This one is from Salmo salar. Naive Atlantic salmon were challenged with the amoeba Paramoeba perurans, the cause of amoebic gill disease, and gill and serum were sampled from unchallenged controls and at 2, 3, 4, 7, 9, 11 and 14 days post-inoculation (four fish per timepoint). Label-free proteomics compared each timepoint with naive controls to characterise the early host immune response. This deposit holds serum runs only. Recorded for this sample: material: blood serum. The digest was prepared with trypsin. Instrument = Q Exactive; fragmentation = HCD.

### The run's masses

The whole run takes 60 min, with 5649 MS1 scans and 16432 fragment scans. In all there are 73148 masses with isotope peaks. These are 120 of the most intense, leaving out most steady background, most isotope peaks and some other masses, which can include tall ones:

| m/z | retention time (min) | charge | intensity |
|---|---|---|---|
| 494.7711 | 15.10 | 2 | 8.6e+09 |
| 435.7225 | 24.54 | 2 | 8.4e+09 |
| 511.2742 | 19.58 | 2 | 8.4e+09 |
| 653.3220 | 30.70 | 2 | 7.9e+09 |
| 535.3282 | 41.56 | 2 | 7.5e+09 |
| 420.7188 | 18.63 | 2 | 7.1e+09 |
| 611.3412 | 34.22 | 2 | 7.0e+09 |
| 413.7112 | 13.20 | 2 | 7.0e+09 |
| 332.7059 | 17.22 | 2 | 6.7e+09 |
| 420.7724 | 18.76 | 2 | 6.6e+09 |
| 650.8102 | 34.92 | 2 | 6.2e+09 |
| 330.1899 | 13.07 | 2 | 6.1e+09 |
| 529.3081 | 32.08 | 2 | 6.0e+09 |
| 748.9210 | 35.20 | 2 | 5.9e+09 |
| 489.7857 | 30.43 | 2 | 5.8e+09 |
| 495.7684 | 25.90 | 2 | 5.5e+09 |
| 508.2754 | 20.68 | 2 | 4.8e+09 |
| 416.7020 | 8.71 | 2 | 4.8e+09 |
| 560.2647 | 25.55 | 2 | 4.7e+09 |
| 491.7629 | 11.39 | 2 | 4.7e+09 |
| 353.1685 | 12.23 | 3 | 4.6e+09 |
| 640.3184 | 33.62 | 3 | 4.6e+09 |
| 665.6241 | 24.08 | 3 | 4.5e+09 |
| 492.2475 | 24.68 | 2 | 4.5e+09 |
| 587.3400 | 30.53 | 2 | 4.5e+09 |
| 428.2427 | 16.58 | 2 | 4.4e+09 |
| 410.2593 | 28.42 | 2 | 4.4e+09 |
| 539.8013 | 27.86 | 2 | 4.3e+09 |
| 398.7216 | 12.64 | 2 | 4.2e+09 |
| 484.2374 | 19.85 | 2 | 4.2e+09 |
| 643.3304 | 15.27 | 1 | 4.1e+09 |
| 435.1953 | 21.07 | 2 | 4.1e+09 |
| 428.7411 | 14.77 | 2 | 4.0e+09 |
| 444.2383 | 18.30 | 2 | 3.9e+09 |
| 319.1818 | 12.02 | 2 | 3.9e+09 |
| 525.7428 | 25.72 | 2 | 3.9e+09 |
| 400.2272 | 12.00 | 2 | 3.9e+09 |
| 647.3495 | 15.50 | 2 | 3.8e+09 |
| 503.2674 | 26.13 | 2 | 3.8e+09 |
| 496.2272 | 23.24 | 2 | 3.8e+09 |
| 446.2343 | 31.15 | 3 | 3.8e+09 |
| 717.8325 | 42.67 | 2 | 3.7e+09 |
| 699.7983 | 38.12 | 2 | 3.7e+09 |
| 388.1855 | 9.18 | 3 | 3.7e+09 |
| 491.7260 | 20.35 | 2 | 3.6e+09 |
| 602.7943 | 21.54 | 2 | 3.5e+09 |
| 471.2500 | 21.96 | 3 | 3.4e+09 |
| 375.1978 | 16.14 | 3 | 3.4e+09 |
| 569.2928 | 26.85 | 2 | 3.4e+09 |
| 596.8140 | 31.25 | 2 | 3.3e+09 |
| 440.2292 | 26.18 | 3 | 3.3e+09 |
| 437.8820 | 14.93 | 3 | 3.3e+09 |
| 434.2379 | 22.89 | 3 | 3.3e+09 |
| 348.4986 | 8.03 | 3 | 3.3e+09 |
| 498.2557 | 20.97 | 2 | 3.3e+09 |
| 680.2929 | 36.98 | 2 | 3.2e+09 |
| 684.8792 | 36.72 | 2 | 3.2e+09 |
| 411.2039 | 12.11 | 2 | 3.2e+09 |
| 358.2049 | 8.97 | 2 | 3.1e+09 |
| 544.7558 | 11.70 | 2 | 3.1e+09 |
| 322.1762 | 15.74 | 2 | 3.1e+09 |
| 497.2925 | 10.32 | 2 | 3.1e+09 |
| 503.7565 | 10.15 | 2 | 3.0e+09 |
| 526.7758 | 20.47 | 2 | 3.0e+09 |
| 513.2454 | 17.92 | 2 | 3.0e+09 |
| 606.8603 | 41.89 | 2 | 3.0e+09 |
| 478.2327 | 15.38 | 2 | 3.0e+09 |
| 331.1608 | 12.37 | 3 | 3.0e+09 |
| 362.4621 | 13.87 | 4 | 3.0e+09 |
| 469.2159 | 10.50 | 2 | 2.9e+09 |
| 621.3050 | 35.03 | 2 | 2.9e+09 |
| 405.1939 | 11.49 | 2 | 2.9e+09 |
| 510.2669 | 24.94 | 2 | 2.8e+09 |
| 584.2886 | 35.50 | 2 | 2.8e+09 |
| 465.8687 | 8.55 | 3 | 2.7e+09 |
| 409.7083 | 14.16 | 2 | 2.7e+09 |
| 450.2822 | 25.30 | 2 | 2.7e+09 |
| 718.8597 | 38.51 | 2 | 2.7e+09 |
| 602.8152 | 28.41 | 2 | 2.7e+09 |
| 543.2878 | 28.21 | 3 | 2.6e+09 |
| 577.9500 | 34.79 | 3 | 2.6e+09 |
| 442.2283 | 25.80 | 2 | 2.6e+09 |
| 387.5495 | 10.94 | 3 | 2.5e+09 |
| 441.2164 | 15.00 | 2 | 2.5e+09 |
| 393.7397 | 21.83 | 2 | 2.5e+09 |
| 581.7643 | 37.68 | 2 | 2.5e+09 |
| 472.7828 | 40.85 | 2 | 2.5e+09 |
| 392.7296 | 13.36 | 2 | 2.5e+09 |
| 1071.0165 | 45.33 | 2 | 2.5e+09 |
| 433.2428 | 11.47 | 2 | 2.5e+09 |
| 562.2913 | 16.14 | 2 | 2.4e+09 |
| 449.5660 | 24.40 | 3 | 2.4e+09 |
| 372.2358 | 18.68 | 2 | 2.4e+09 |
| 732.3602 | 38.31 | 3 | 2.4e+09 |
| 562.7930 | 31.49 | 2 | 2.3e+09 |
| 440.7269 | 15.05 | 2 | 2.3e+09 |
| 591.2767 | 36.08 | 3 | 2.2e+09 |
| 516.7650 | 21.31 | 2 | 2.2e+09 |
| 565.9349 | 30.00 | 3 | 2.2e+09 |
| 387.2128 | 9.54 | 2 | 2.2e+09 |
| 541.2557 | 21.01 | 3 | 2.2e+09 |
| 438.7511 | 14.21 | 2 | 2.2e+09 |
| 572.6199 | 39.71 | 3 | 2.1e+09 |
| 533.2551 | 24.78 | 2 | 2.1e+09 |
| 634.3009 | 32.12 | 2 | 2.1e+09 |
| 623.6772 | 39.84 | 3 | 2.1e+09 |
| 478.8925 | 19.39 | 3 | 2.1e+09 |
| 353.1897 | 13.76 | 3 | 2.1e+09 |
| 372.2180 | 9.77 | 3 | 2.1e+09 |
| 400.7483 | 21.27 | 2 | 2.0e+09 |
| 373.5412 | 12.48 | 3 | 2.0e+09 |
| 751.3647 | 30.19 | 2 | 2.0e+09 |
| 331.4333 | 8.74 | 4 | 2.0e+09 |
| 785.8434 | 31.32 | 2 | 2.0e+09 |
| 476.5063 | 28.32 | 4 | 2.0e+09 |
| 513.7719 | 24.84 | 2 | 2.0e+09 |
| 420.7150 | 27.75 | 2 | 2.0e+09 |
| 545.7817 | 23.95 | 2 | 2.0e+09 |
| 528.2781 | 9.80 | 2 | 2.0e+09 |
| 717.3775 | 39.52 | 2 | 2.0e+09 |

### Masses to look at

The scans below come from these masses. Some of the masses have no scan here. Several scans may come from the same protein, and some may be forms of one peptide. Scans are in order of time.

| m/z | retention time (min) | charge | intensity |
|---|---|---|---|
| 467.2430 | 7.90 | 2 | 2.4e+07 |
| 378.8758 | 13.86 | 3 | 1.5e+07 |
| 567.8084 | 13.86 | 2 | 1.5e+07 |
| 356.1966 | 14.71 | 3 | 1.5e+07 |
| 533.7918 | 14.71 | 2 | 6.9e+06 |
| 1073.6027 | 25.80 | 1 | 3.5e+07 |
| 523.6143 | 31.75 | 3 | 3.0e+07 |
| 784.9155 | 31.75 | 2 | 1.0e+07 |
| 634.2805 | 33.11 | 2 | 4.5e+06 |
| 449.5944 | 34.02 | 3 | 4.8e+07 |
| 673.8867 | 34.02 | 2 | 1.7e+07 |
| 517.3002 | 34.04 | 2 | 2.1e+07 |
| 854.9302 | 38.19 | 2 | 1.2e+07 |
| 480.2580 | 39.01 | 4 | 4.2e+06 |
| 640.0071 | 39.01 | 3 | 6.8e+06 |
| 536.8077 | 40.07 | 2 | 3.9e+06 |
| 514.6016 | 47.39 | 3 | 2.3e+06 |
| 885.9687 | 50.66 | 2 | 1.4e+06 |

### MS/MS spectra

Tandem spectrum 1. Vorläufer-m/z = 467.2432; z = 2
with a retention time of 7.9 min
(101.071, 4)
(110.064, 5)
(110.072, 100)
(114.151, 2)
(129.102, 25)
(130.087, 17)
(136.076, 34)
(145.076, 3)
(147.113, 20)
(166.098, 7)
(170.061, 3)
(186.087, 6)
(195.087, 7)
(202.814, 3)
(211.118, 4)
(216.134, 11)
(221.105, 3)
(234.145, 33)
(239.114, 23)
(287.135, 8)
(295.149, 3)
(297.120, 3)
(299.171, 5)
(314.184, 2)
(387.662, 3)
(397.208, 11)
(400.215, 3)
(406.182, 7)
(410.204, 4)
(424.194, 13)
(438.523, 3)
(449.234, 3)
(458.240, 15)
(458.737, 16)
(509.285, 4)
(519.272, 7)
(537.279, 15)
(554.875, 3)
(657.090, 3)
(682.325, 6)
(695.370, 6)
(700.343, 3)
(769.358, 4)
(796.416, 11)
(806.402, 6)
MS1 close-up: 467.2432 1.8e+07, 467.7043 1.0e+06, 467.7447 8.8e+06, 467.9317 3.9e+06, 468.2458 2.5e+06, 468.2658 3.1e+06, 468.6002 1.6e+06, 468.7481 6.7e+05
What it could be:
1. HTGQLYSK: secure, 99%
Source protein: Apolipoprotein B-100 (apoba, A0A1S3SQ44)
Labelled peaks: {"imm(Q)": 101.071, "imm(H)": 110.072, "y1-18": 129.102, "y1-17": 130.087, "imm(Y)": 136.076, "y1": 147.113, "internal-GQ": 186.087, "a2": 211.118, "y2-18": 216.134, "b2-18": 221.105, "y2": 234.145, "b2": 239.114, "internal-TGQ": 287.135, "internal-GQL": 299.171, "y3": 397.208, "b4-18": 406.182, "b4": 424.194, "parent-18(2+)": 458.240, "parent-18(2+) isotope": 458.737, "a5": 509.285, "b5-18": 519.272, "b5": 537.279, "b6-18": 682.325, "y6": 695.370, "b6": 700.343, "b7-18": 769.358, "y7": 796.416}

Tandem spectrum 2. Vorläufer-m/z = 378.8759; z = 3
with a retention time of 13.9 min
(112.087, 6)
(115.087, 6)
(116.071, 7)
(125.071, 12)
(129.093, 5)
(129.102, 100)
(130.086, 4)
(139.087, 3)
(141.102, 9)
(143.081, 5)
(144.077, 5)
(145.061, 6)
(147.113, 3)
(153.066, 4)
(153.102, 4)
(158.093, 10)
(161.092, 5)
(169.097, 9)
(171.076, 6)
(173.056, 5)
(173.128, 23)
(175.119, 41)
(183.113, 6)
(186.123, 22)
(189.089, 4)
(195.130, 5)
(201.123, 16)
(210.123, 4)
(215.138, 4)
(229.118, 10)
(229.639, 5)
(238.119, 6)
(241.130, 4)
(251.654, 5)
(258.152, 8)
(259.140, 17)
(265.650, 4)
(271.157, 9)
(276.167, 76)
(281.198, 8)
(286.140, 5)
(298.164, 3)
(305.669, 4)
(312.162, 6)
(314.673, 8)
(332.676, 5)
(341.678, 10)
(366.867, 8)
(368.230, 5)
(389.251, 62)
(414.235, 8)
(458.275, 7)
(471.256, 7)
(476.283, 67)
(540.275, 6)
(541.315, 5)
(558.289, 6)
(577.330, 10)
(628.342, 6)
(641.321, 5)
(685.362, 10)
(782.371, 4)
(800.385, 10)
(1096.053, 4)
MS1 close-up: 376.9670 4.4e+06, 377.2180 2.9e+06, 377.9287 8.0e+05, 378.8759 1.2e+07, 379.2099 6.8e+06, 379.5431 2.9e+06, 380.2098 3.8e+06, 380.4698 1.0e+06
What it could be:
1. GKLDGSTSLTR: secure, 99%
Source protein: Apolipoprotein B-100 (apoba, A0A1S3SQ44)
Labelled peaks: {"imm(R-17)": 112.087, "b3-18(2+)": 141.102, "internal-GS": 145.061, "y1-17": 158.093, "internal-ST-28": 161.092, "b2-17": 169.097, "internal-ST-18": 171.076, "internal-DG": 173.056, "internal-SL-28": 173.128, "y1": 175.119, "internal-SL-18": 183.113, "b2": 186.123, "internal-ST": 189.089, "y3(2+)": 195.130, "internal-SL": 201.123, "internal-LT": 215.138, "internal-LD": 229.118, "y4-18(2+)": 229.639, "y2-17": 259.140, "y2": 276.167, "b3-18": 281.198, "internal-LDG": 286.140, "y3": 389.251, "b4": 414.235, "y4-18": 458.275, "b5": 471.256, "y4": 476.283, "b6-18": 540.275, "b6": 558.289, "y5": 577.330, "b7-18": 641.321}

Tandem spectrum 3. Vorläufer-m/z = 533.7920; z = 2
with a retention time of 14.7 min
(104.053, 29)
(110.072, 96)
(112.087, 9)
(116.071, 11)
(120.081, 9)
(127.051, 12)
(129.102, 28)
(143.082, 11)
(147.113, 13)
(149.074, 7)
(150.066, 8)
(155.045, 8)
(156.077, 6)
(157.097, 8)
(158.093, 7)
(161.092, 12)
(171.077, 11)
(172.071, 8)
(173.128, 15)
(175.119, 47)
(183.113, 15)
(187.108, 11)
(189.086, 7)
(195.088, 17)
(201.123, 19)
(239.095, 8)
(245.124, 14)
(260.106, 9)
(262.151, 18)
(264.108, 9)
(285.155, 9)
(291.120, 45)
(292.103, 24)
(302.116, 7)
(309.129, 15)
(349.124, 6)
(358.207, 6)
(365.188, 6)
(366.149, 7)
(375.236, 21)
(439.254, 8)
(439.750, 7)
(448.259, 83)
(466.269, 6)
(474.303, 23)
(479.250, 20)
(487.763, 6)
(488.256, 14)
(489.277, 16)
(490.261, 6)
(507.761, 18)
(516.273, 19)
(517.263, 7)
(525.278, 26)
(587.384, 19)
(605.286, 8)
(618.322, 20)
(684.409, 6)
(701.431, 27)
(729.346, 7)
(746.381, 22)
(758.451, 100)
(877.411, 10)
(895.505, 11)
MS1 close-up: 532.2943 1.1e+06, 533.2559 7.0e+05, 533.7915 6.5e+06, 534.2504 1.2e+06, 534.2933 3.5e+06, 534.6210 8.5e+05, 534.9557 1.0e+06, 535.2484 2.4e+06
What it could be:
1. GNHGNLVLSR: secure, 99%
Source protein: Olfactomedin-4 (si:ch211-194m7.8, A0A1S3KM81)
Labelled peaks: {"imm(H)": 110.072, "imm(R-17)": 112.087, "b2-17": 155.045, "y1-17": 158.093, "b2": 172.071, "internal-LS-28": 173.128, "y1": 175.119, "internal-LS-18": 183.113, "internal-HG": 195.088, "internal-LS": 201.123, "y2-17": 245.124, "y2": 262.151, "internal-GNL": 285.155, "b3-18": 291.120, "b3-17": 292.103, "b3": 309.129, "b4-17": 349.124, "y3-17": 358.207, "b4": 366.149, "y3": 375.236, "y8-18(2+)": 439.254, "y8-17(2+)": 439.750, "y8(2+)": 448.259, "y4": 474.303, "parent-17(2+)": 525.278, "y5": 587.384, "y6-17": 684.409, "y6": 701.431, "y7": 758.451, "y8": 895.505}

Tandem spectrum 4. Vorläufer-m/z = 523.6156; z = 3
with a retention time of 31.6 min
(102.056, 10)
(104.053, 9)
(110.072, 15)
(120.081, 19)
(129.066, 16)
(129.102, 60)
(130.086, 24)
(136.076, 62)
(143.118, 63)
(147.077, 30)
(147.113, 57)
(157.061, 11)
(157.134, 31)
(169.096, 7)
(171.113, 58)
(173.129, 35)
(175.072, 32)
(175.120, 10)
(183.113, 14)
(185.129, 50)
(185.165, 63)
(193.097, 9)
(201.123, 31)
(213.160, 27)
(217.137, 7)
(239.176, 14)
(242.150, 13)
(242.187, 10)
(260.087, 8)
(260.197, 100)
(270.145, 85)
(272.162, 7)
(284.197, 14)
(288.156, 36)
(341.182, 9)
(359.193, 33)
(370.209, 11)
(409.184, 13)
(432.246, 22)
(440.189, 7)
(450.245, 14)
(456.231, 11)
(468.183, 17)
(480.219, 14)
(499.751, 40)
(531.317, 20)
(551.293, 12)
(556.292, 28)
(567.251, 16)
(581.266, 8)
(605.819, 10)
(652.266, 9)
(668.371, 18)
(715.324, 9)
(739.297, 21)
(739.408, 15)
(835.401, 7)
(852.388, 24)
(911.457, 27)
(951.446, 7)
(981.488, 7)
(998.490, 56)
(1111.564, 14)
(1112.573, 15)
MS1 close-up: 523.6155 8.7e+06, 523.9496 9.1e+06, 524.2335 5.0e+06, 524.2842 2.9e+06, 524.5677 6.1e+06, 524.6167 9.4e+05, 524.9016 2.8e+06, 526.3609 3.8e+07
What it could be:
1. SSIAVLSGDAHVGDLK: secure, 99%
Source protein: Apolipoprotein B-100 (apoba, A0A1S3SQ44)
Labelled peaks: {"imm(H)": 110.072, "y1-18": 129.102, "y1-17": 130.086, "internal-AV-28": 143.118, "a2": 147.077, "y1": 147.113, "b2-18": 157.061, "internal-IA-28": 157.134, "internal-AV": 171.113, "internal-SI-28": 173.129, "b2": 175.072, "internal-SI-18": 183.113, "internal-IA": 185.129, "internal-VL-28": 185.165, "internal-SI": 201.123, "internal-VL": 213.160, "y2-18": 242.187, "internal-SGD": 260.087, "y2": 260.197, "b3-18": 270.145, "internal-SIA": 272.162, "internal-IAV": 284.197, "b3": 288.156, "b4-18": 341.182, "b4": 359.193, "y7(2+)": 370.209, "internal-HVGD": 409.184, "y4": 432.246, "y9(2+)": 456.231, "y10(2+)": 499.751, "y5": 531.317, "y11(2+)": 556.292, "y12(2+)": 605.819, "y6": 668.371, "y7": 739.408, "y9": 911.457, "y10": 998.490, "y11": 1111.564, "y11 isotope": 1112.573}

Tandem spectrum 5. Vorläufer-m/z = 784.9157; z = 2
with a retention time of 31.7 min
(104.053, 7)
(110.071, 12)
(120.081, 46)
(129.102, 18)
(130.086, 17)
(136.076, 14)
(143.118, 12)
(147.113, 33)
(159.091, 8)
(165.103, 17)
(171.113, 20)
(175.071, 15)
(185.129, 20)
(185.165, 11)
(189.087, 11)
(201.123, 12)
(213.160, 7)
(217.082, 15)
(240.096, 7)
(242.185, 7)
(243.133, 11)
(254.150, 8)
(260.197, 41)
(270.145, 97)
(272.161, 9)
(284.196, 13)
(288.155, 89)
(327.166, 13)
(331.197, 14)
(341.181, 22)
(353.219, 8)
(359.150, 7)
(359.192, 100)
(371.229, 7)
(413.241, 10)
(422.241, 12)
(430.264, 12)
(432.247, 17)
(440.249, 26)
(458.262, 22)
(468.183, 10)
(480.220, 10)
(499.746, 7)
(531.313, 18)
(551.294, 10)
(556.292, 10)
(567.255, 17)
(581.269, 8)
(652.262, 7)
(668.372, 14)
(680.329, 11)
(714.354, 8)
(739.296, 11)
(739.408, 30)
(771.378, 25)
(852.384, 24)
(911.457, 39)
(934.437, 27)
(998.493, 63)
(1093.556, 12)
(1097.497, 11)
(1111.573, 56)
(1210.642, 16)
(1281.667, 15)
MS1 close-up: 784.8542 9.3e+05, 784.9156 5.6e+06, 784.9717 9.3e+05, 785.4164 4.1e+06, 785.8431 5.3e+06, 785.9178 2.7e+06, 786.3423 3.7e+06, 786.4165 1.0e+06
Same neutral mass as scan 4, at another charge and at about the same time. The peaks in common include scan 4's y5, y6, y7, y9, y10, y10(2+), y11 and y11(2+).
What it could be:
1. SSIAVLSGDAHVGDLK: secure, 99%
Source protein: Apolipoprotein B-100 (apoba, A0A1S3SQ44)
Labelled peaks: {"imm(H)": 110.071, "y1-18": 129.102, "y1-17": 130.086, "internal-AV-28": 143.118, "y1": 147.113, "internal-AV": 171.113, "b2": 175.071, "internal-IA": 185.129, "internal-VL-28": 185.165, "internal-SI": 201.123, "internal-VL": 213.160, "y2-18": 242.185, "internal-SIA-18": 254.150, "y2": 260.197, "b3-18": 270.145, "internal-SIA": 272.161, "internal-IAV": 284.196, "b3": 288.155, "a4": 331.197, "b4-18": 341.181, "b4": 359.192, "internal-SIAV": 371.229, "a5": 430.264, "y4": 432.247, "b5-18": 440.249, "b5": 458.262, "y10(2+)": 499.746, "y5": 531.313, "y11(2+)": 556.292, "y6": 668.372, "y7": 739.408, "y9": 911.457, "y10": 998.493, "y11-18": 1093.556, "y11": 1111.573, "y12": 1210.642}
Probably co-isolated: SEEQYYGYTGAFR (2+), giving b2 217.082, y5 551.294, y6 714.354, y7 771.378, y8 934.437, y9 1097.497

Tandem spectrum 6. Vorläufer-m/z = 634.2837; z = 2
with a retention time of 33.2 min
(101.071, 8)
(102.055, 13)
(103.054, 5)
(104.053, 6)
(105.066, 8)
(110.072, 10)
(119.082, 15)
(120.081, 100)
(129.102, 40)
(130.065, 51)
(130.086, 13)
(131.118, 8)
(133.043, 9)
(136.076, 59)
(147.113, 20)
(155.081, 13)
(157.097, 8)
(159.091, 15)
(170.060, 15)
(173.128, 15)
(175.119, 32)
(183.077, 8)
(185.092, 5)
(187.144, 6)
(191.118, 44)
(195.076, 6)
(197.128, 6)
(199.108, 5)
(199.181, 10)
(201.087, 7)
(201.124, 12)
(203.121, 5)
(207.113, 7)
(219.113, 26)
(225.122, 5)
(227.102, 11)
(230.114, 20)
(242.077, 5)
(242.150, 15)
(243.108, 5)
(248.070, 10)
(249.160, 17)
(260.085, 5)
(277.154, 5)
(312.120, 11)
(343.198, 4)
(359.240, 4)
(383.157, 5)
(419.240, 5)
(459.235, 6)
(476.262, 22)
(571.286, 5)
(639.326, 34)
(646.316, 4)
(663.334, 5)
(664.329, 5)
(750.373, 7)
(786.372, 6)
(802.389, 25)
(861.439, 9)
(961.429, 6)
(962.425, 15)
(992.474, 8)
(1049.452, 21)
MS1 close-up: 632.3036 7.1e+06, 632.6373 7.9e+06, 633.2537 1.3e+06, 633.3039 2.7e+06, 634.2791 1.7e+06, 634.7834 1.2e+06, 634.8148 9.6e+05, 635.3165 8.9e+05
What it could be:
1. FASC(cam)YYGPFR: secure, 99%
Source protein: Delta-aminolevulinic acid dehydratase (LOC106563307, A0A1S3L040)
Labelled peaks: {"imm(F)": 120.081, "imm(C(cam))": 133.043, "imm(Y)": 136.076, "internal-GP": 155.081, "y1": 175.119, "a2": 191.118, "b2": 219.113, "internal-SC(cam)": 248.070, "y3": 419.240, "y4-17": 459.235, "y4": 476.262, "y5": 639.326, "y6": 802.389, "y7": 962.425, "y8": 1049.452}

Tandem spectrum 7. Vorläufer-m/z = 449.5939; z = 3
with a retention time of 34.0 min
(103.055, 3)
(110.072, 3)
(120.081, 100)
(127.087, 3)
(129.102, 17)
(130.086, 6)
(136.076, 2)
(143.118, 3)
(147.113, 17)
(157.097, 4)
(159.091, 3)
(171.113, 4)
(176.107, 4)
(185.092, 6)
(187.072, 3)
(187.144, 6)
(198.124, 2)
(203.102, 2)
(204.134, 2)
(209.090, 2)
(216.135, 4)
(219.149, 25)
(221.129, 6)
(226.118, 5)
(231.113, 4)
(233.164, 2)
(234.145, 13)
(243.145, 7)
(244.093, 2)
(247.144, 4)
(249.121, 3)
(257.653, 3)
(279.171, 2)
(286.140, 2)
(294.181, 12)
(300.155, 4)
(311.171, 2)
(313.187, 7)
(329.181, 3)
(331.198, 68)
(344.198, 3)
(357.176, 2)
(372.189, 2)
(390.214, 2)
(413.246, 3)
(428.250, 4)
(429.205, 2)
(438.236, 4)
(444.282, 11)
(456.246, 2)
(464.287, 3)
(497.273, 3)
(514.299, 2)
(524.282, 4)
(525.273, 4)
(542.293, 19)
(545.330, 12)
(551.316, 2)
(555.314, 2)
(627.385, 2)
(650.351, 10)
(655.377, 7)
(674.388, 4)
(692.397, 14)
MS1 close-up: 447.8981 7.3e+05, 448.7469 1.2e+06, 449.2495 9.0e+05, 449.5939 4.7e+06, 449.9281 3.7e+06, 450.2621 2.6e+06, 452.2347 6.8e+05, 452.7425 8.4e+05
What it could be:
1. NKEGLIFTLPSK: secure, 99%
Source protein: Apolipoprotein B-100 (apoba, A0A1S3SQ44)
Labelled peaks: {"imm(F)": 120.081, "y1-18": 129.102, "y1-17": 130.086, "internal-GL-28": 143.118, "y1": 147.113, "y3-18(2+)": 157.097, "internal-GL": 171.113, "internal-PS": 185.092, "internal-EG": 187.072, "y2-18": 216.135, "b2-17": 226.118, "y2": 234.145, "b2": 243.145, "internal-EGL": 300.155, "y3-18": 313.187, "y3": 331.198, "b3": 372.189, "internal-KEGL": 428.250, "b4": 429.205, "y4": 444.282, "a5": 514.299, "b5-18": 524.282, "b5": 542.293, "y5": 545.330, "a6": 627.385, "b6": 655.377, "y6-18": 674.388, "y6": 692.397}

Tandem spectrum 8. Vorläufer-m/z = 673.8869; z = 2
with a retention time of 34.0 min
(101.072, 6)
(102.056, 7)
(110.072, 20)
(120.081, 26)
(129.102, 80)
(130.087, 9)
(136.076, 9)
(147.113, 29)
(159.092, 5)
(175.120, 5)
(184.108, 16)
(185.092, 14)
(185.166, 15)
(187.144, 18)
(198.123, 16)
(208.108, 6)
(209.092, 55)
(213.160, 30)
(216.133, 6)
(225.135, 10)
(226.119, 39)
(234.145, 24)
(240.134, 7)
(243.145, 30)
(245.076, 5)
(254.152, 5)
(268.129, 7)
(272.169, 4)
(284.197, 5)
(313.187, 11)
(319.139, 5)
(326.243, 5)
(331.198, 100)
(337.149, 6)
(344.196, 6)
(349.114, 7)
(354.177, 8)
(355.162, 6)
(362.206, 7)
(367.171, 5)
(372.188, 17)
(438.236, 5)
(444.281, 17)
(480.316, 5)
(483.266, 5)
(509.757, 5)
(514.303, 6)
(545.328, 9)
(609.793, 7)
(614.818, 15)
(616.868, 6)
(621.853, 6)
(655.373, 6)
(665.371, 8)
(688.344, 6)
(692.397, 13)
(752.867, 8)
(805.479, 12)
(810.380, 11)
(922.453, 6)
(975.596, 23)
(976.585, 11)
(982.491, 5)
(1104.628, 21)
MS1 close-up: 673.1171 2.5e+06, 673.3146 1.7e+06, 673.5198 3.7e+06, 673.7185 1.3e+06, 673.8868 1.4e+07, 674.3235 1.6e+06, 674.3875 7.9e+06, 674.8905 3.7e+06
Same neutral mass as scan 7, in a different charge state and at about the same time. Recurring here: that scan's b3, b6, y1, y2, y3, y4, y5 and y6.
What it could be:
1. NKEGLIFTLPSK: secure, 99%
Source protein: Apolipoprotein B-100 (apoba, A0A1S3SQ44)
Labelled peaks: {"imm(E)": 102.056, "imm(F)": 120.081, "y1-18": 129.102, "y1-17": 130.087, "y1": 147.113, "internal-PS": 185.092, "y2-18": 216.133, "b2-18": 225.135, "b2-17": 226.119, "y2": 234.145, "b2": 243.145, "internal-GLI": 284.197, "y3-18": 313.187, "y3": 331.198, "a3": 344.196, "b3-18": 354.177, "b3-17": 355.162, "internal-IFT": 362.206, "b3": 372.188, "y4": 444.281, "y5": 545.328, "y11(2+)": 616.868, "b6": 655.373, "parent-17(2+)": 665.371, "y6": 692.397, "y7": 805.479, "y9": 975.596, "y10": 1104.628}

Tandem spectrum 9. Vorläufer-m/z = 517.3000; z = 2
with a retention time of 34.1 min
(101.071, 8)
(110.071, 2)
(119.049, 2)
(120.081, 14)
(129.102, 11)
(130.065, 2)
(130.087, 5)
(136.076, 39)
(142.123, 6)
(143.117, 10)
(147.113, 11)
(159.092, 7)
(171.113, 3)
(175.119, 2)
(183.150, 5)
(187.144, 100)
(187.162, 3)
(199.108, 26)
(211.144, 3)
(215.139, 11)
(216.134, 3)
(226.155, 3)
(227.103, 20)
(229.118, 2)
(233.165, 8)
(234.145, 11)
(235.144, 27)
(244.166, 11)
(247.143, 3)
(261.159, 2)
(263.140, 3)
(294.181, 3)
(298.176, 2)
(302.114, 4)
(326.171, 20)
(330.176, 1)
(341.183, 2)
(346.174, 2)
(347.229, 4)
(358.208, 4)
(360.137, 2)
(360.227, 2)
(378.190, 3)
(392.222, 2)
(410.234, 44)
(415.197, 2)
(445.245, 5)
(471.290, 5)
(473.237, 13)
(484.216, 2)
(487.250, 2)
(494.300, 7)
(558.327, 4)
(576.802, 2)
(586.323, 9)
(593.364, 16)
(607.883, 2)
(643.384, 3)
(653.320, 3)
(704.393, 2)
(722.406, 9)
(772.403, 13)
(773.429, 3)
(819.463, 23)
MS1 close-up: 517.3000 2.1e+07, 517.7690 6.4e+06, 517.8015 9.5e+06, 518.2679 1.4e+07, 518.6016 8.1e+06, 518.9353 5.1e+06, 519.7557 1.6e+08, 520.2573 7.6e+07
What it could be:
1. TIPEVFISK: secure, 99%
Source protein: Olfactomedin-4 (si:ch211-194m7.8, A0A1S3KM81)
Labelled peaks: {"imm(F)": 120.081, "y1-18": 129.102, "y1-17": 130.087, "y1": 147.113, "internal-IP-28": 183.150, "a2": 187.144, "internal-PE-28": 199.108, "internal-IP": 211.144, "b2": 215.139, "y2-18": 216.134, "internal-PE": 227.103, "internal-EV": 229.118, "internal-FI-28": 233.165, "y2": 234.145, "internal-VF": 247.143, "internal-FI": 261.159, "b3-18": 294.181, "internal-PEV": 326.171, "y3": 347.229, "internal-VFI": 360.227, "y7(2+)": 410.234, "internal-PEVF": 473.237, "y4": 494.300, "internal-PEVFI": 586.323, "y5": 593.364, "y6-18": 704.393, "y6": 722.406, "y7": 819.463}

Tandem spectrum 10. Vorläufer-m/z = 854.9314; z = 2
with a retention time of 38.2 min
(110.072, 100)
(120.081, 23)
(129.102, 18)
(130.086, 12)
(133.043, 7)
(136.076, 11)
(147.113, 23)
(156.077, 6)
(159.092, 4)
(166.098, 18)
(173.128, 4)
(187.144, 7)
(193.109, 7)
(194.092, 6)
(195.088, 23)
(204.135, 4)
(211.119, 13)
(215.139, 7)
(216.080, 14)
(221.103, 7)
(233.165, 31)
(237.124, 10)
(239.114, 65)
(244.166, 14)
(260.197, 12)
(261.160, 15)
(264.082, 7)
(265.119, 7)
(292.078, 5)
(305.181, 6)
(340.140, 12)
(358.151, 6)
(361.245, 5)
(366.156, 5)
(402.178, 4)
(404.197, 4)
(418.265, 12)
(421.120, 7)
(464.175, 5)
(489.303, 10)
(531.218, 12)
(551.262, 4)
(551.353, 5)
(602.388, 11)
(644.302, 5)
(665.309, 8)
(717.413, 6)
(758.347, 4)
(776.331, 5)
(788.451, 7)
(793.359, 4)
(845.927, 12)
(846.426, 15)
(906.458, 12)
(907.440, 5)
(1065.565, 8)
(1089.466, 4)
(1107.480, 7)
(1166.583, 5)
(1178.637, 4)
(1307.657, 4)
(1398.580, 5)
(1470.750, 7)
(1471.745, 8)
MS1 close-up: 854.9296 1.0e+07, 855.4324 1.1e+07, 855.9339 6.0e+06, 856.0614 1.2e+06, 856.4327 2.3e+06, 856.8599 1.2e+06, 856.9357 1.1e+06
What it could be:
1. HTYEINYADLAGTLK: secure, 99%
Source protein: Apolipoprotein B-100 (apoba, A0A1S3SQ44)
Labelled peaks: {"imm(H)": 110.072, "y1-18": 129.102, "y1-17": 130.086, "imm(Y)": 136.076, "y1": 147.113, "internal-TL-28": 187.144, "a2": 211.119, "internal-TL": 215.139, "b2-18": 221.103, "internal-TY-28": 237.124, "b2": 239.114, "y2": 260.197, "internal-TY": 265.119, "y3": 361.245, "b3": 402.178, "y4": 418.265, "internal-NYAD": 464.175, "y5": 489.303, "b4": 531.218, "y6": 602.388, "b5": 644.302, "y7": 717.413, "b6": 758.347, "y8": 788.451, "parent-18(2+)": 845.927, "parent-18(2+) isotope": 846.426, "y10": 1065.565, "b9-18": 1089.466, "b9": 1107.480, "y11": 1178.637, "y13": 1470.750, "y13 isotope": 1471.745}

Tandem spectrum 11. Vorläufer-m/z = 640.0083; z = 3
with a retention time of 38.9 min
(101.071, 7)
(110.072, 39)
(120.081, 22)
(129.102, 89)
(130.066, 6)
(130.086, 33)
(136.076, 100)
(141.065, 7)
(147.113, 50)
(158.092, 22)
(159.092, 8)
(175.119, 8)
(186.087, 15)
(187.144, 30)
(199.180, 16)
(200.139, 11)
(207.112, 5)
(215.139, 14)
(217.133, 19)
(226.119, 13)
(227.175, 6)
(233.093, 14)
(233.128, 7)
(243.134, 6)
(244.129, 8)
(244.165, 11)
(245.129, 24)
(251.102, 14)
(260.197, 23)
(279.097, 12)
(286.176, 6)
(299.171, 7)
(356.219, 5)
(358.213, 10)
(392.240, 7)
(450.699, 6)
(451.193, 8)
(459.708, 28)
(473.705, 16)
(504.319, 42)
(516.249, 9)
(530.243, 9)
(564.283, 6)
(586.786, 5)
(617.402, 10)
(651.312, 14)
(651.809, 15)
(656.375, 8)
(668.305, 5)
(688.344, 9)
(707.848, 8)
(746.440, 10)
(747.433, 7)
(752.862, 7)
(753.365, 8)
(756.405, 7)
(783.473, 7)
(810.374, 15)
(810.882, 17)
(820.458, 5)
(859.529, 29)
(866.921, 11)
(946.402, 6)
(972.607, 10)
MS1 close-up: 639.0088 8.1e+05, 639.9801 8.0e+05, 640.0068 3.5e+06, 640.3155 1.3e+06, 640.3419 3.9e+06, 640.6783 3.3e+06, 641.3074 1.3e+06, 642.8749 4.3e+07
What it could be:
1. YDKNSNSHIIELPFIK: secure, 99%
Source protein: Apolipoprotein B-100 (apoba, A0A1S3SQ44)
Labelled peaks: {"imm(H)": 110.072, "imm(F)": 120.081, "y1-18": 129.102, "y1-17": 130.086, "imm(Y)": 136.076, "y1": 147.113, "internal-II-28": 199.180, "internal-IE-28": 215.139, "internal-PF-28": 217.133, "internal-II": 227.175, "internal-IE": 243.134, "internal-DK": 244.129, "internal-PF": 245.129, "a2": 251.102, "y2": 260.197, "b2": 279.097, "internal-IIE": 356.219, "internal-LPF": 358.213, "b8(2+)": 473.705, "y4": 504.319, "b9(2+)": 530.243, "b10(2+)": 586.786, "y5": 617.402, "b11(2+)": 651.312, "b11(2+) isotope": 651.809, "b12(2+)": 707.848, "y6": 746.440, "y13(2+)": 756.405, "y14(2+)": 820.458, "y7": 859.529, "b8": 946.402, "y8": 972.607}

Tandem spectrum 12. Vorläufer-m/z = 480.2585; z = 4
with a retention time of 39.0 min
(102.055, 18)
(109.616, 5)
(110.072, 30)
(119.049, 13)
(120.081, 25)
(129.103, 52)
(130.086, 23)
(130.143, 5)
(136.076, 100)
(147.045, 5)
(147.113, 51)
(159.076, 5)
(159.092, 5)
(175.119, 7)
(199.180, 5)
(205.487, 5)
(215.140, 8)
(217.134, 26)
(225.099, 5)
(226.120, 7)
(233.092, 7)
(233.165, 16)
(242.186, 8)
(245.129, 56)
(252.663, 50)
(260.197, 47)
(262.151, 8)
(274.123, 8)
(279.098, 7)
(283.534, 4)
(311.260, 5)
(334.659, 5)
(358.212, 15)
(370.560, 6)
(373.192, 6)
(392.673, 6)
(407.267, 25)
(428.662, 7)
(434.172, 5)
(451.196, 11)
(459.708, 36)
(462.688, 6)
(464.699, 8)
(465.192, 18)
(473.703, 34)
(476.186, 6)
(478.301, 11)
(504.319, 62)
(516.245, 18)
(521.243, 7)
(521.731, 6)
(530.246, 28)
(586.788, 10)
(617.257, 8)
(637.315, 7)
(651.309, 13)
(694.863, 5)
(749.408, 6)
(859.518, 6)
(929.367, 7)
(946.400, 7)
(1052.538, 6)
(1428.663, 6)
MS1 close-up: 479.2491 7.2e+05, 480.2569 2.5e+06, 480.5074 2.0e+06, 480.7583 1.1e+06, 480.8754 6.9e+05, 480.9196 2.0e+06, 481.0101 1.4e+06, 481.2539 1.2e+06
Same neutral mass as scan 11, in a different charge state and at about the same time. Recurring here: scan 11's b8, b8(2+), b9(2+), b10(2+), b11(2+), y1, y2 and y4.
What it could be:
1. YDKNSNSHIIELPFIK: secure, 99%
Source protein: Apolipoprotein B-100 (apoba, A0A1S3SQ44)
Labelled peaks: {"imm(E)": 102.055, "imm(H)": 110.072, "imm(F)": 120.081, "y1-18": 129.103, "y1-17": 130.086, "imm(Y)": 136.076, "y1": 147.113, "internal-PF-28": 217.134, "internal-SH": 225.099, "y2-18": 242.186, "internal-PF": 245.129, "y4(2+)": 252.663, "y2": 260.197, "b2": 279.098, "internal-LPF": 358.212, "y9(3+)": 370.560, "y3": 407.267, "b8-18(2+)": 464.699, "b8-17(2+)": 465.192, "b8(2+)": 473.703, "y8-17(2+)": 478.301, "y4": 504.319, "b9-17(2+)": 521.731, "b9(2+)": 530.246, "b10(2+)": 586.788, "b11(2+)": 651.309, "b8-17": 929.367, "b8": 946.400}

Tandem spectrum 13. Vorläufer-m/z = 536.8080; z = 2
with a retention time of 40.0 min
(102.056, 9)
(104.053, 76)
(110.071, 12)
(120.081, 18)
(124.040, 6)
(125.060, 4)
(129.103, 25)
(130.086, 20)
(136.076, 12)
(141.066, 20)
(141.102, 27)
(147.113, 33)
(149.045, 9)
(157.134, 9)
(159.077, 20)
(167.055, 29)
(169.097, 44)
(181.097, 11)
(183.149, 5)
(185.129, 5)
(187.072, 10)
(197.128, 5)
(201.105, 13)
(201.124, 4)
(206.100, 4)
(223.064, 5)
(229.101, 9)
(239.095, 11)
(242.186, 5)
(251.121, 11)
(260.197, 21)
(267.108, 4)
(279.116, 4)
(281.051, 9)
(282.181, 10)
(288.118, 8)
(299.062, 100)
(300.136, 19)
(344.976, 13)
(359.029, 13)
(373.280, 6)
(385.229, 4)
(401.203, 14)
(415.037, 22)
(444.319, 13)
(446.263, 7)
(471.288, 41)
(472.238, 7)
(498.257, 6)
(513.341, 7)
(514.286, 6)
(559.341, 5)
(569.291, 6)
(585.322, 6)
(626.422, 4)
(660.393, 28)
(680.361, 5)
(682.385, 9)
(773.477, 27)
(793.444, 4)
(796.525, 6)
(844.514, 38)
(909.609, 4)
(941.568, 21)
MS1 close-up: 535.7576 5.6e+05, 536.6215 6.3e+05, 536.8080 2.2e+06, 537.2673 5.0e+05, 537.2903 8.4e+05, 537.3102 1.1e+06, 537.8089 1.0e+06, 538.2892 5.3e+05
What it could be:
1. MPAITDALLK: secure, 99%
Source protein: Apolipoprotein B-100 (apoba, A0A1S3SQ44)
Labelled peaks: {"imm(M)": 104.053, "y1-18": 129.103, "y1-17": 130.086, "y1": 147.113, "a2": 201.105, "b2": 229.101, "y2-18": 242.186, "y2": 260.197, "internal-PAI": 282.181, "internal-TDA": 288.118, "b3": 300.136, "y3": 373.280, "internal-AITD": 401.203, "y4": 444.319, "y9(2+)": 471.288, "internal-PAITD": 498.257, "y5": 559.341, "internal-PAITDA": 569.291, "y6": 660.393, "y7": 773.477, "y8": 844.514, "y9": 941.568}
Probably co-isolated: GEMDEHLGILGPVIK (3+), giving b2 187.072, y5 513.341, y6 626.422, y8 796.525, y9 909.609

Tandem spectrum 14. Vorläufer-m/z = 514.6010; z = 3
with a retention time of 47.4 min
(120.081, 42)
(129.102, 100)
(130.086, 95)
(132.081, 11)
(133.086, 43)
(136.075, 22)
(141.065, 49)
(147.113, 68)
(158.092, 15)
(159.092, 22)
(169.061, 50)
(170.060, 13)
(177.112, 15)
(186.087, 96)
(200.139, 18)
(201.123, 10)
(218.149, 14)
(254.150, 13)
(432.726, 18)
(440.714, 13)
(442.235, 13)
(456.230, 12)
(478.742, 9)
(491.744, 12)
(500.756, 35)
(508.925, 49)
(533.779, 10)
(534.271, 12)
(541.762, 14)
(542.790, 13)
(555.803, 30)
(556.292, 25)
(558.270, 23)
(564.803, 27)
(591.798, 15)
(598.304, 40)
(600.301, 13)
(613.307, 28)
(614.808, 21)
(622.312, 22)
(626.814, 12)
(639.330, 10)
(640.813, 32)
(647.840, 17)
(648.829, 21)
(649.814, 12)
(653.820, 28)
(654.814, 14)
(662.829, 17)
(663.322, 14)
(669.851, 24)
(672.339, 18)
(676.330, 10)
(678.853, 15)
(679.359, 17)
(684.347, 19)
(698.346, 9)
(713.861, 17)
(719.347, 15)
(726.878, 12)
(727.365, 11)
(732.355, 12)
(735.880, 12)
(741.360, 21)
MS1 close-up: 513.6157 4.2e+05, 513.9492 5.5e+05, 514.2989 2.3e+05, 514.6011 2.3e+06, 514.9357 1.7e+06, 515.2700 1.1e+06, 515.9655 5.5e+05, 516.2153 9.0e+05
What it could be:
1. ANLDFVPLTTLTAK plus a calcium ion in place of two protons (+37.947 Da), site not determined: uncertain, 40%
2. another sequence or form: uncertain, 60%
Source protein: Apolipoprotein B-100 (apoba, A0A1S3SQ44), if the peptide is right
Labelled peaks: {"imm(F)": 120.081, "y1-18": 129.102, "y1-17": 130.086, "y1": 147.113, "a2": 158.092, "b2-17": 169.061, "b2": 186.087, "y2-18": 200.139, "y2-17": 201.123, "y2": 218.149, "parent-17(3+)": 508.925, "y11-18(2+)": 613.307, "y11(2+)": 622.312, "y12-18(2+)": 669.851, "y12(2+)": 678.853, "y12(2+) isotope": 679.359, "y13-18(2+)": 726.878, "y13-17(2+)": 727.365, "y13(2+)": 735.880}

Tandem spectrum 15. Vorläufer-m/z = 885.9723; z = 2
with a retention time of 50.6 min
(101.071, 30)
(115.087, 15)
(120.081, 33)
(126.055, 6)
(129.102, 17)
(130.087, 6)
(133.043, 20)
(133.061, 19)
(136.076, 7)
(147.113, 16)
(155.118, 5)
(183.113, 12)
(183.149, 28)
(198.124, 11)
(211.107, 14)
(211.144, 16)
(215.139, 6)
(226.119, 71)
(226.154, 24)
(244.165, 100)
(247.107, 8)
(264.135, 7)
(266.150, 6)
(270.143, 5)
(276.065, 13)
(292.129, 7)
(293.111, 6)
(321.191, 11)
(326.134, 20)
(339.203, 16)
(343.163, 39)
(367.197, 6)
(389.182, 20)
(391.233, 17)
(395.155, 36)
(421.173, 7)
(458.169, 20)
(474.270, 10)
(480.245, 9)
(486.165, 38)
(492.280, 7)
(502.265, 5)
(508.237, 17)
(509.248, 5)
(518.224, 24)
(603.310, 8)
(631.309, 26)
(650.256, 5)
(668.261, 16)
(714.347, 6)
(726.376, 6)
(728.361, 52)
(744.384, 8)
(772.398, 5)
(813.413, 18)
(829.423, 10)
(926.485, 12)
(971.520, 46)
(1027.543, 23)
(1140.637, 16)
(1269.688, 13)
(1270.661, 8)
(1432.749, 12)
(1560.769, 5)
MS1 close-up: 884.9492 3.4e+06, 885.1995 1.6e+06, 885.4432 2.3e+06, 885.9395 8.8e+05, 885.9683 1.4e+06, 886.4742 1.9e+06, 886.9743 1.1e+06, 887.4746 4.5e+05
What it could be:
1. LPQYEITISSFTFPK: secure, 99%
Source protein: Apolipoprotein B-100 (apoba, A0A1S3SQ44)
Labelled peaks: {"imm(Q)": 101.071, "imm(F)": 120.081, "y1-18": 129.102, "y1-17": 130.087, "imm(Y)": 136.076, "y1": 147.113, "a2": 183.149, "b2": 211.144, "y2-18": 226.154, "y2": 244.165, "b3-18": 321.191, "b3": 339.203, "internal-PQY": 389.182, "y3": 391.233, "internal-QYE": 421.173, "y4-18": 474.270, "y4": 492.280, "b4": 502.265, "internal-PQYE": 518.224, "a5": 603.310, "b5": 631.309, "y6": 726.376, "b6": 744.384, "y13-17(2+)": 772.398, "y7": 813.413, "y14(2+)": 829.423, "y8": 926.485, "y9": 1027.543, "y10": 1140.637, "y11": 1269.688, "y12": 1432.749, "y13": 1560.769}

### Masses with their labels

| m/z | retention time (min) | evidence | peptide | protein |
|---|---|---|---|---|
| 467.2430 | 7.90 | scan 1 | HTGQLYSK | apoba |
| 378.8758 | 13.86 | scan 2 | GKLDGSTSLTR | apoba |
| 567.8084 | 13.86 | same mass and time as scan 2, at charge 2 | GKLDGSTSLTR | apoba |
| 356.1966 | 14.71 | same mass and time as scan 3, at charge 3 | GNHGNLVLSR | si:ch211-194m7.8 |
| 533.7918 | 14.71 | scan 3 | GNHGNLVLSR | si:ch211-194m7.8 |
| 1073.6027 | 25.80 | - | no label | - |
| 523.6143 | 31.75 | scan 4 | SSIAVLSGDAHVGDLK | apoba |
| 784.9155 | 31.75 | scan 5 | SSIAVLSGDAHVGDLK | apoba |
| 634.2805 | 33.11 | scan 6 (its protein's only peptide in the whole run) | FASC(cam)YYGPFR | Delta-aminolevulinic acid dehydratase (A0A1S3L040) (rests on one peptide) |
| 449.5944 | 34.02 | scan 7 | NKEGLIFTLPSK | apoba |
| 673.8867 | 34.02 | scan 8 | NKEGLIFTLPSK | apoba |
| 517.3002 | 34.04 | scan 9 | TIPEVFISK | si:ch211-194m7.8 |
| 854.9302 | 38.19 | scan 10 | HTYEINYADLAGTLK | apoba |
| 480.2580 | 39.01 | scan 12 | YDKNSNSHIIELPFIK | apoba |
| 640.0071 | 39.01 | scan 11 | YDKNSNSHIIELPFIK | apoba |
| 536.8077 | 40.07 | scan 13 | MPAITDALLK | apoba |
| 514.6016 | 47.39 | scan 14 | ANLDFVPLTTLTAK, carrying a calcium ion in place of two protons (+37.947 Da) at an undetermined site (only a guess) | apoba, if the peptide is right |
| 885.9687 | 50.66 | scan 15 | LPQYEITISSFTFPK | apoba |

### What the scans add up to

- Scans 1, 2, 4, 5, 7, 8, 10, 11, 12, 13 and 15: 8 peptides of Apolipoprotein B-100 (apoba, A0A1S3SQ44). These scans cover residues 1800-1814, 1885-1892, 2005-2020, 2931-2946, 3310-3320, 3653-3664, 3782-3796 and 4050-4059 of its 4369 residues. Scan 14 may belong here too.
- Scans 3 and 9: 2 peptides of Olfactomedin-4 (si:ch211-194m7.8, A0A1S3KM81). These scans cover residues 173-181 and 352-361 of its 458 residues.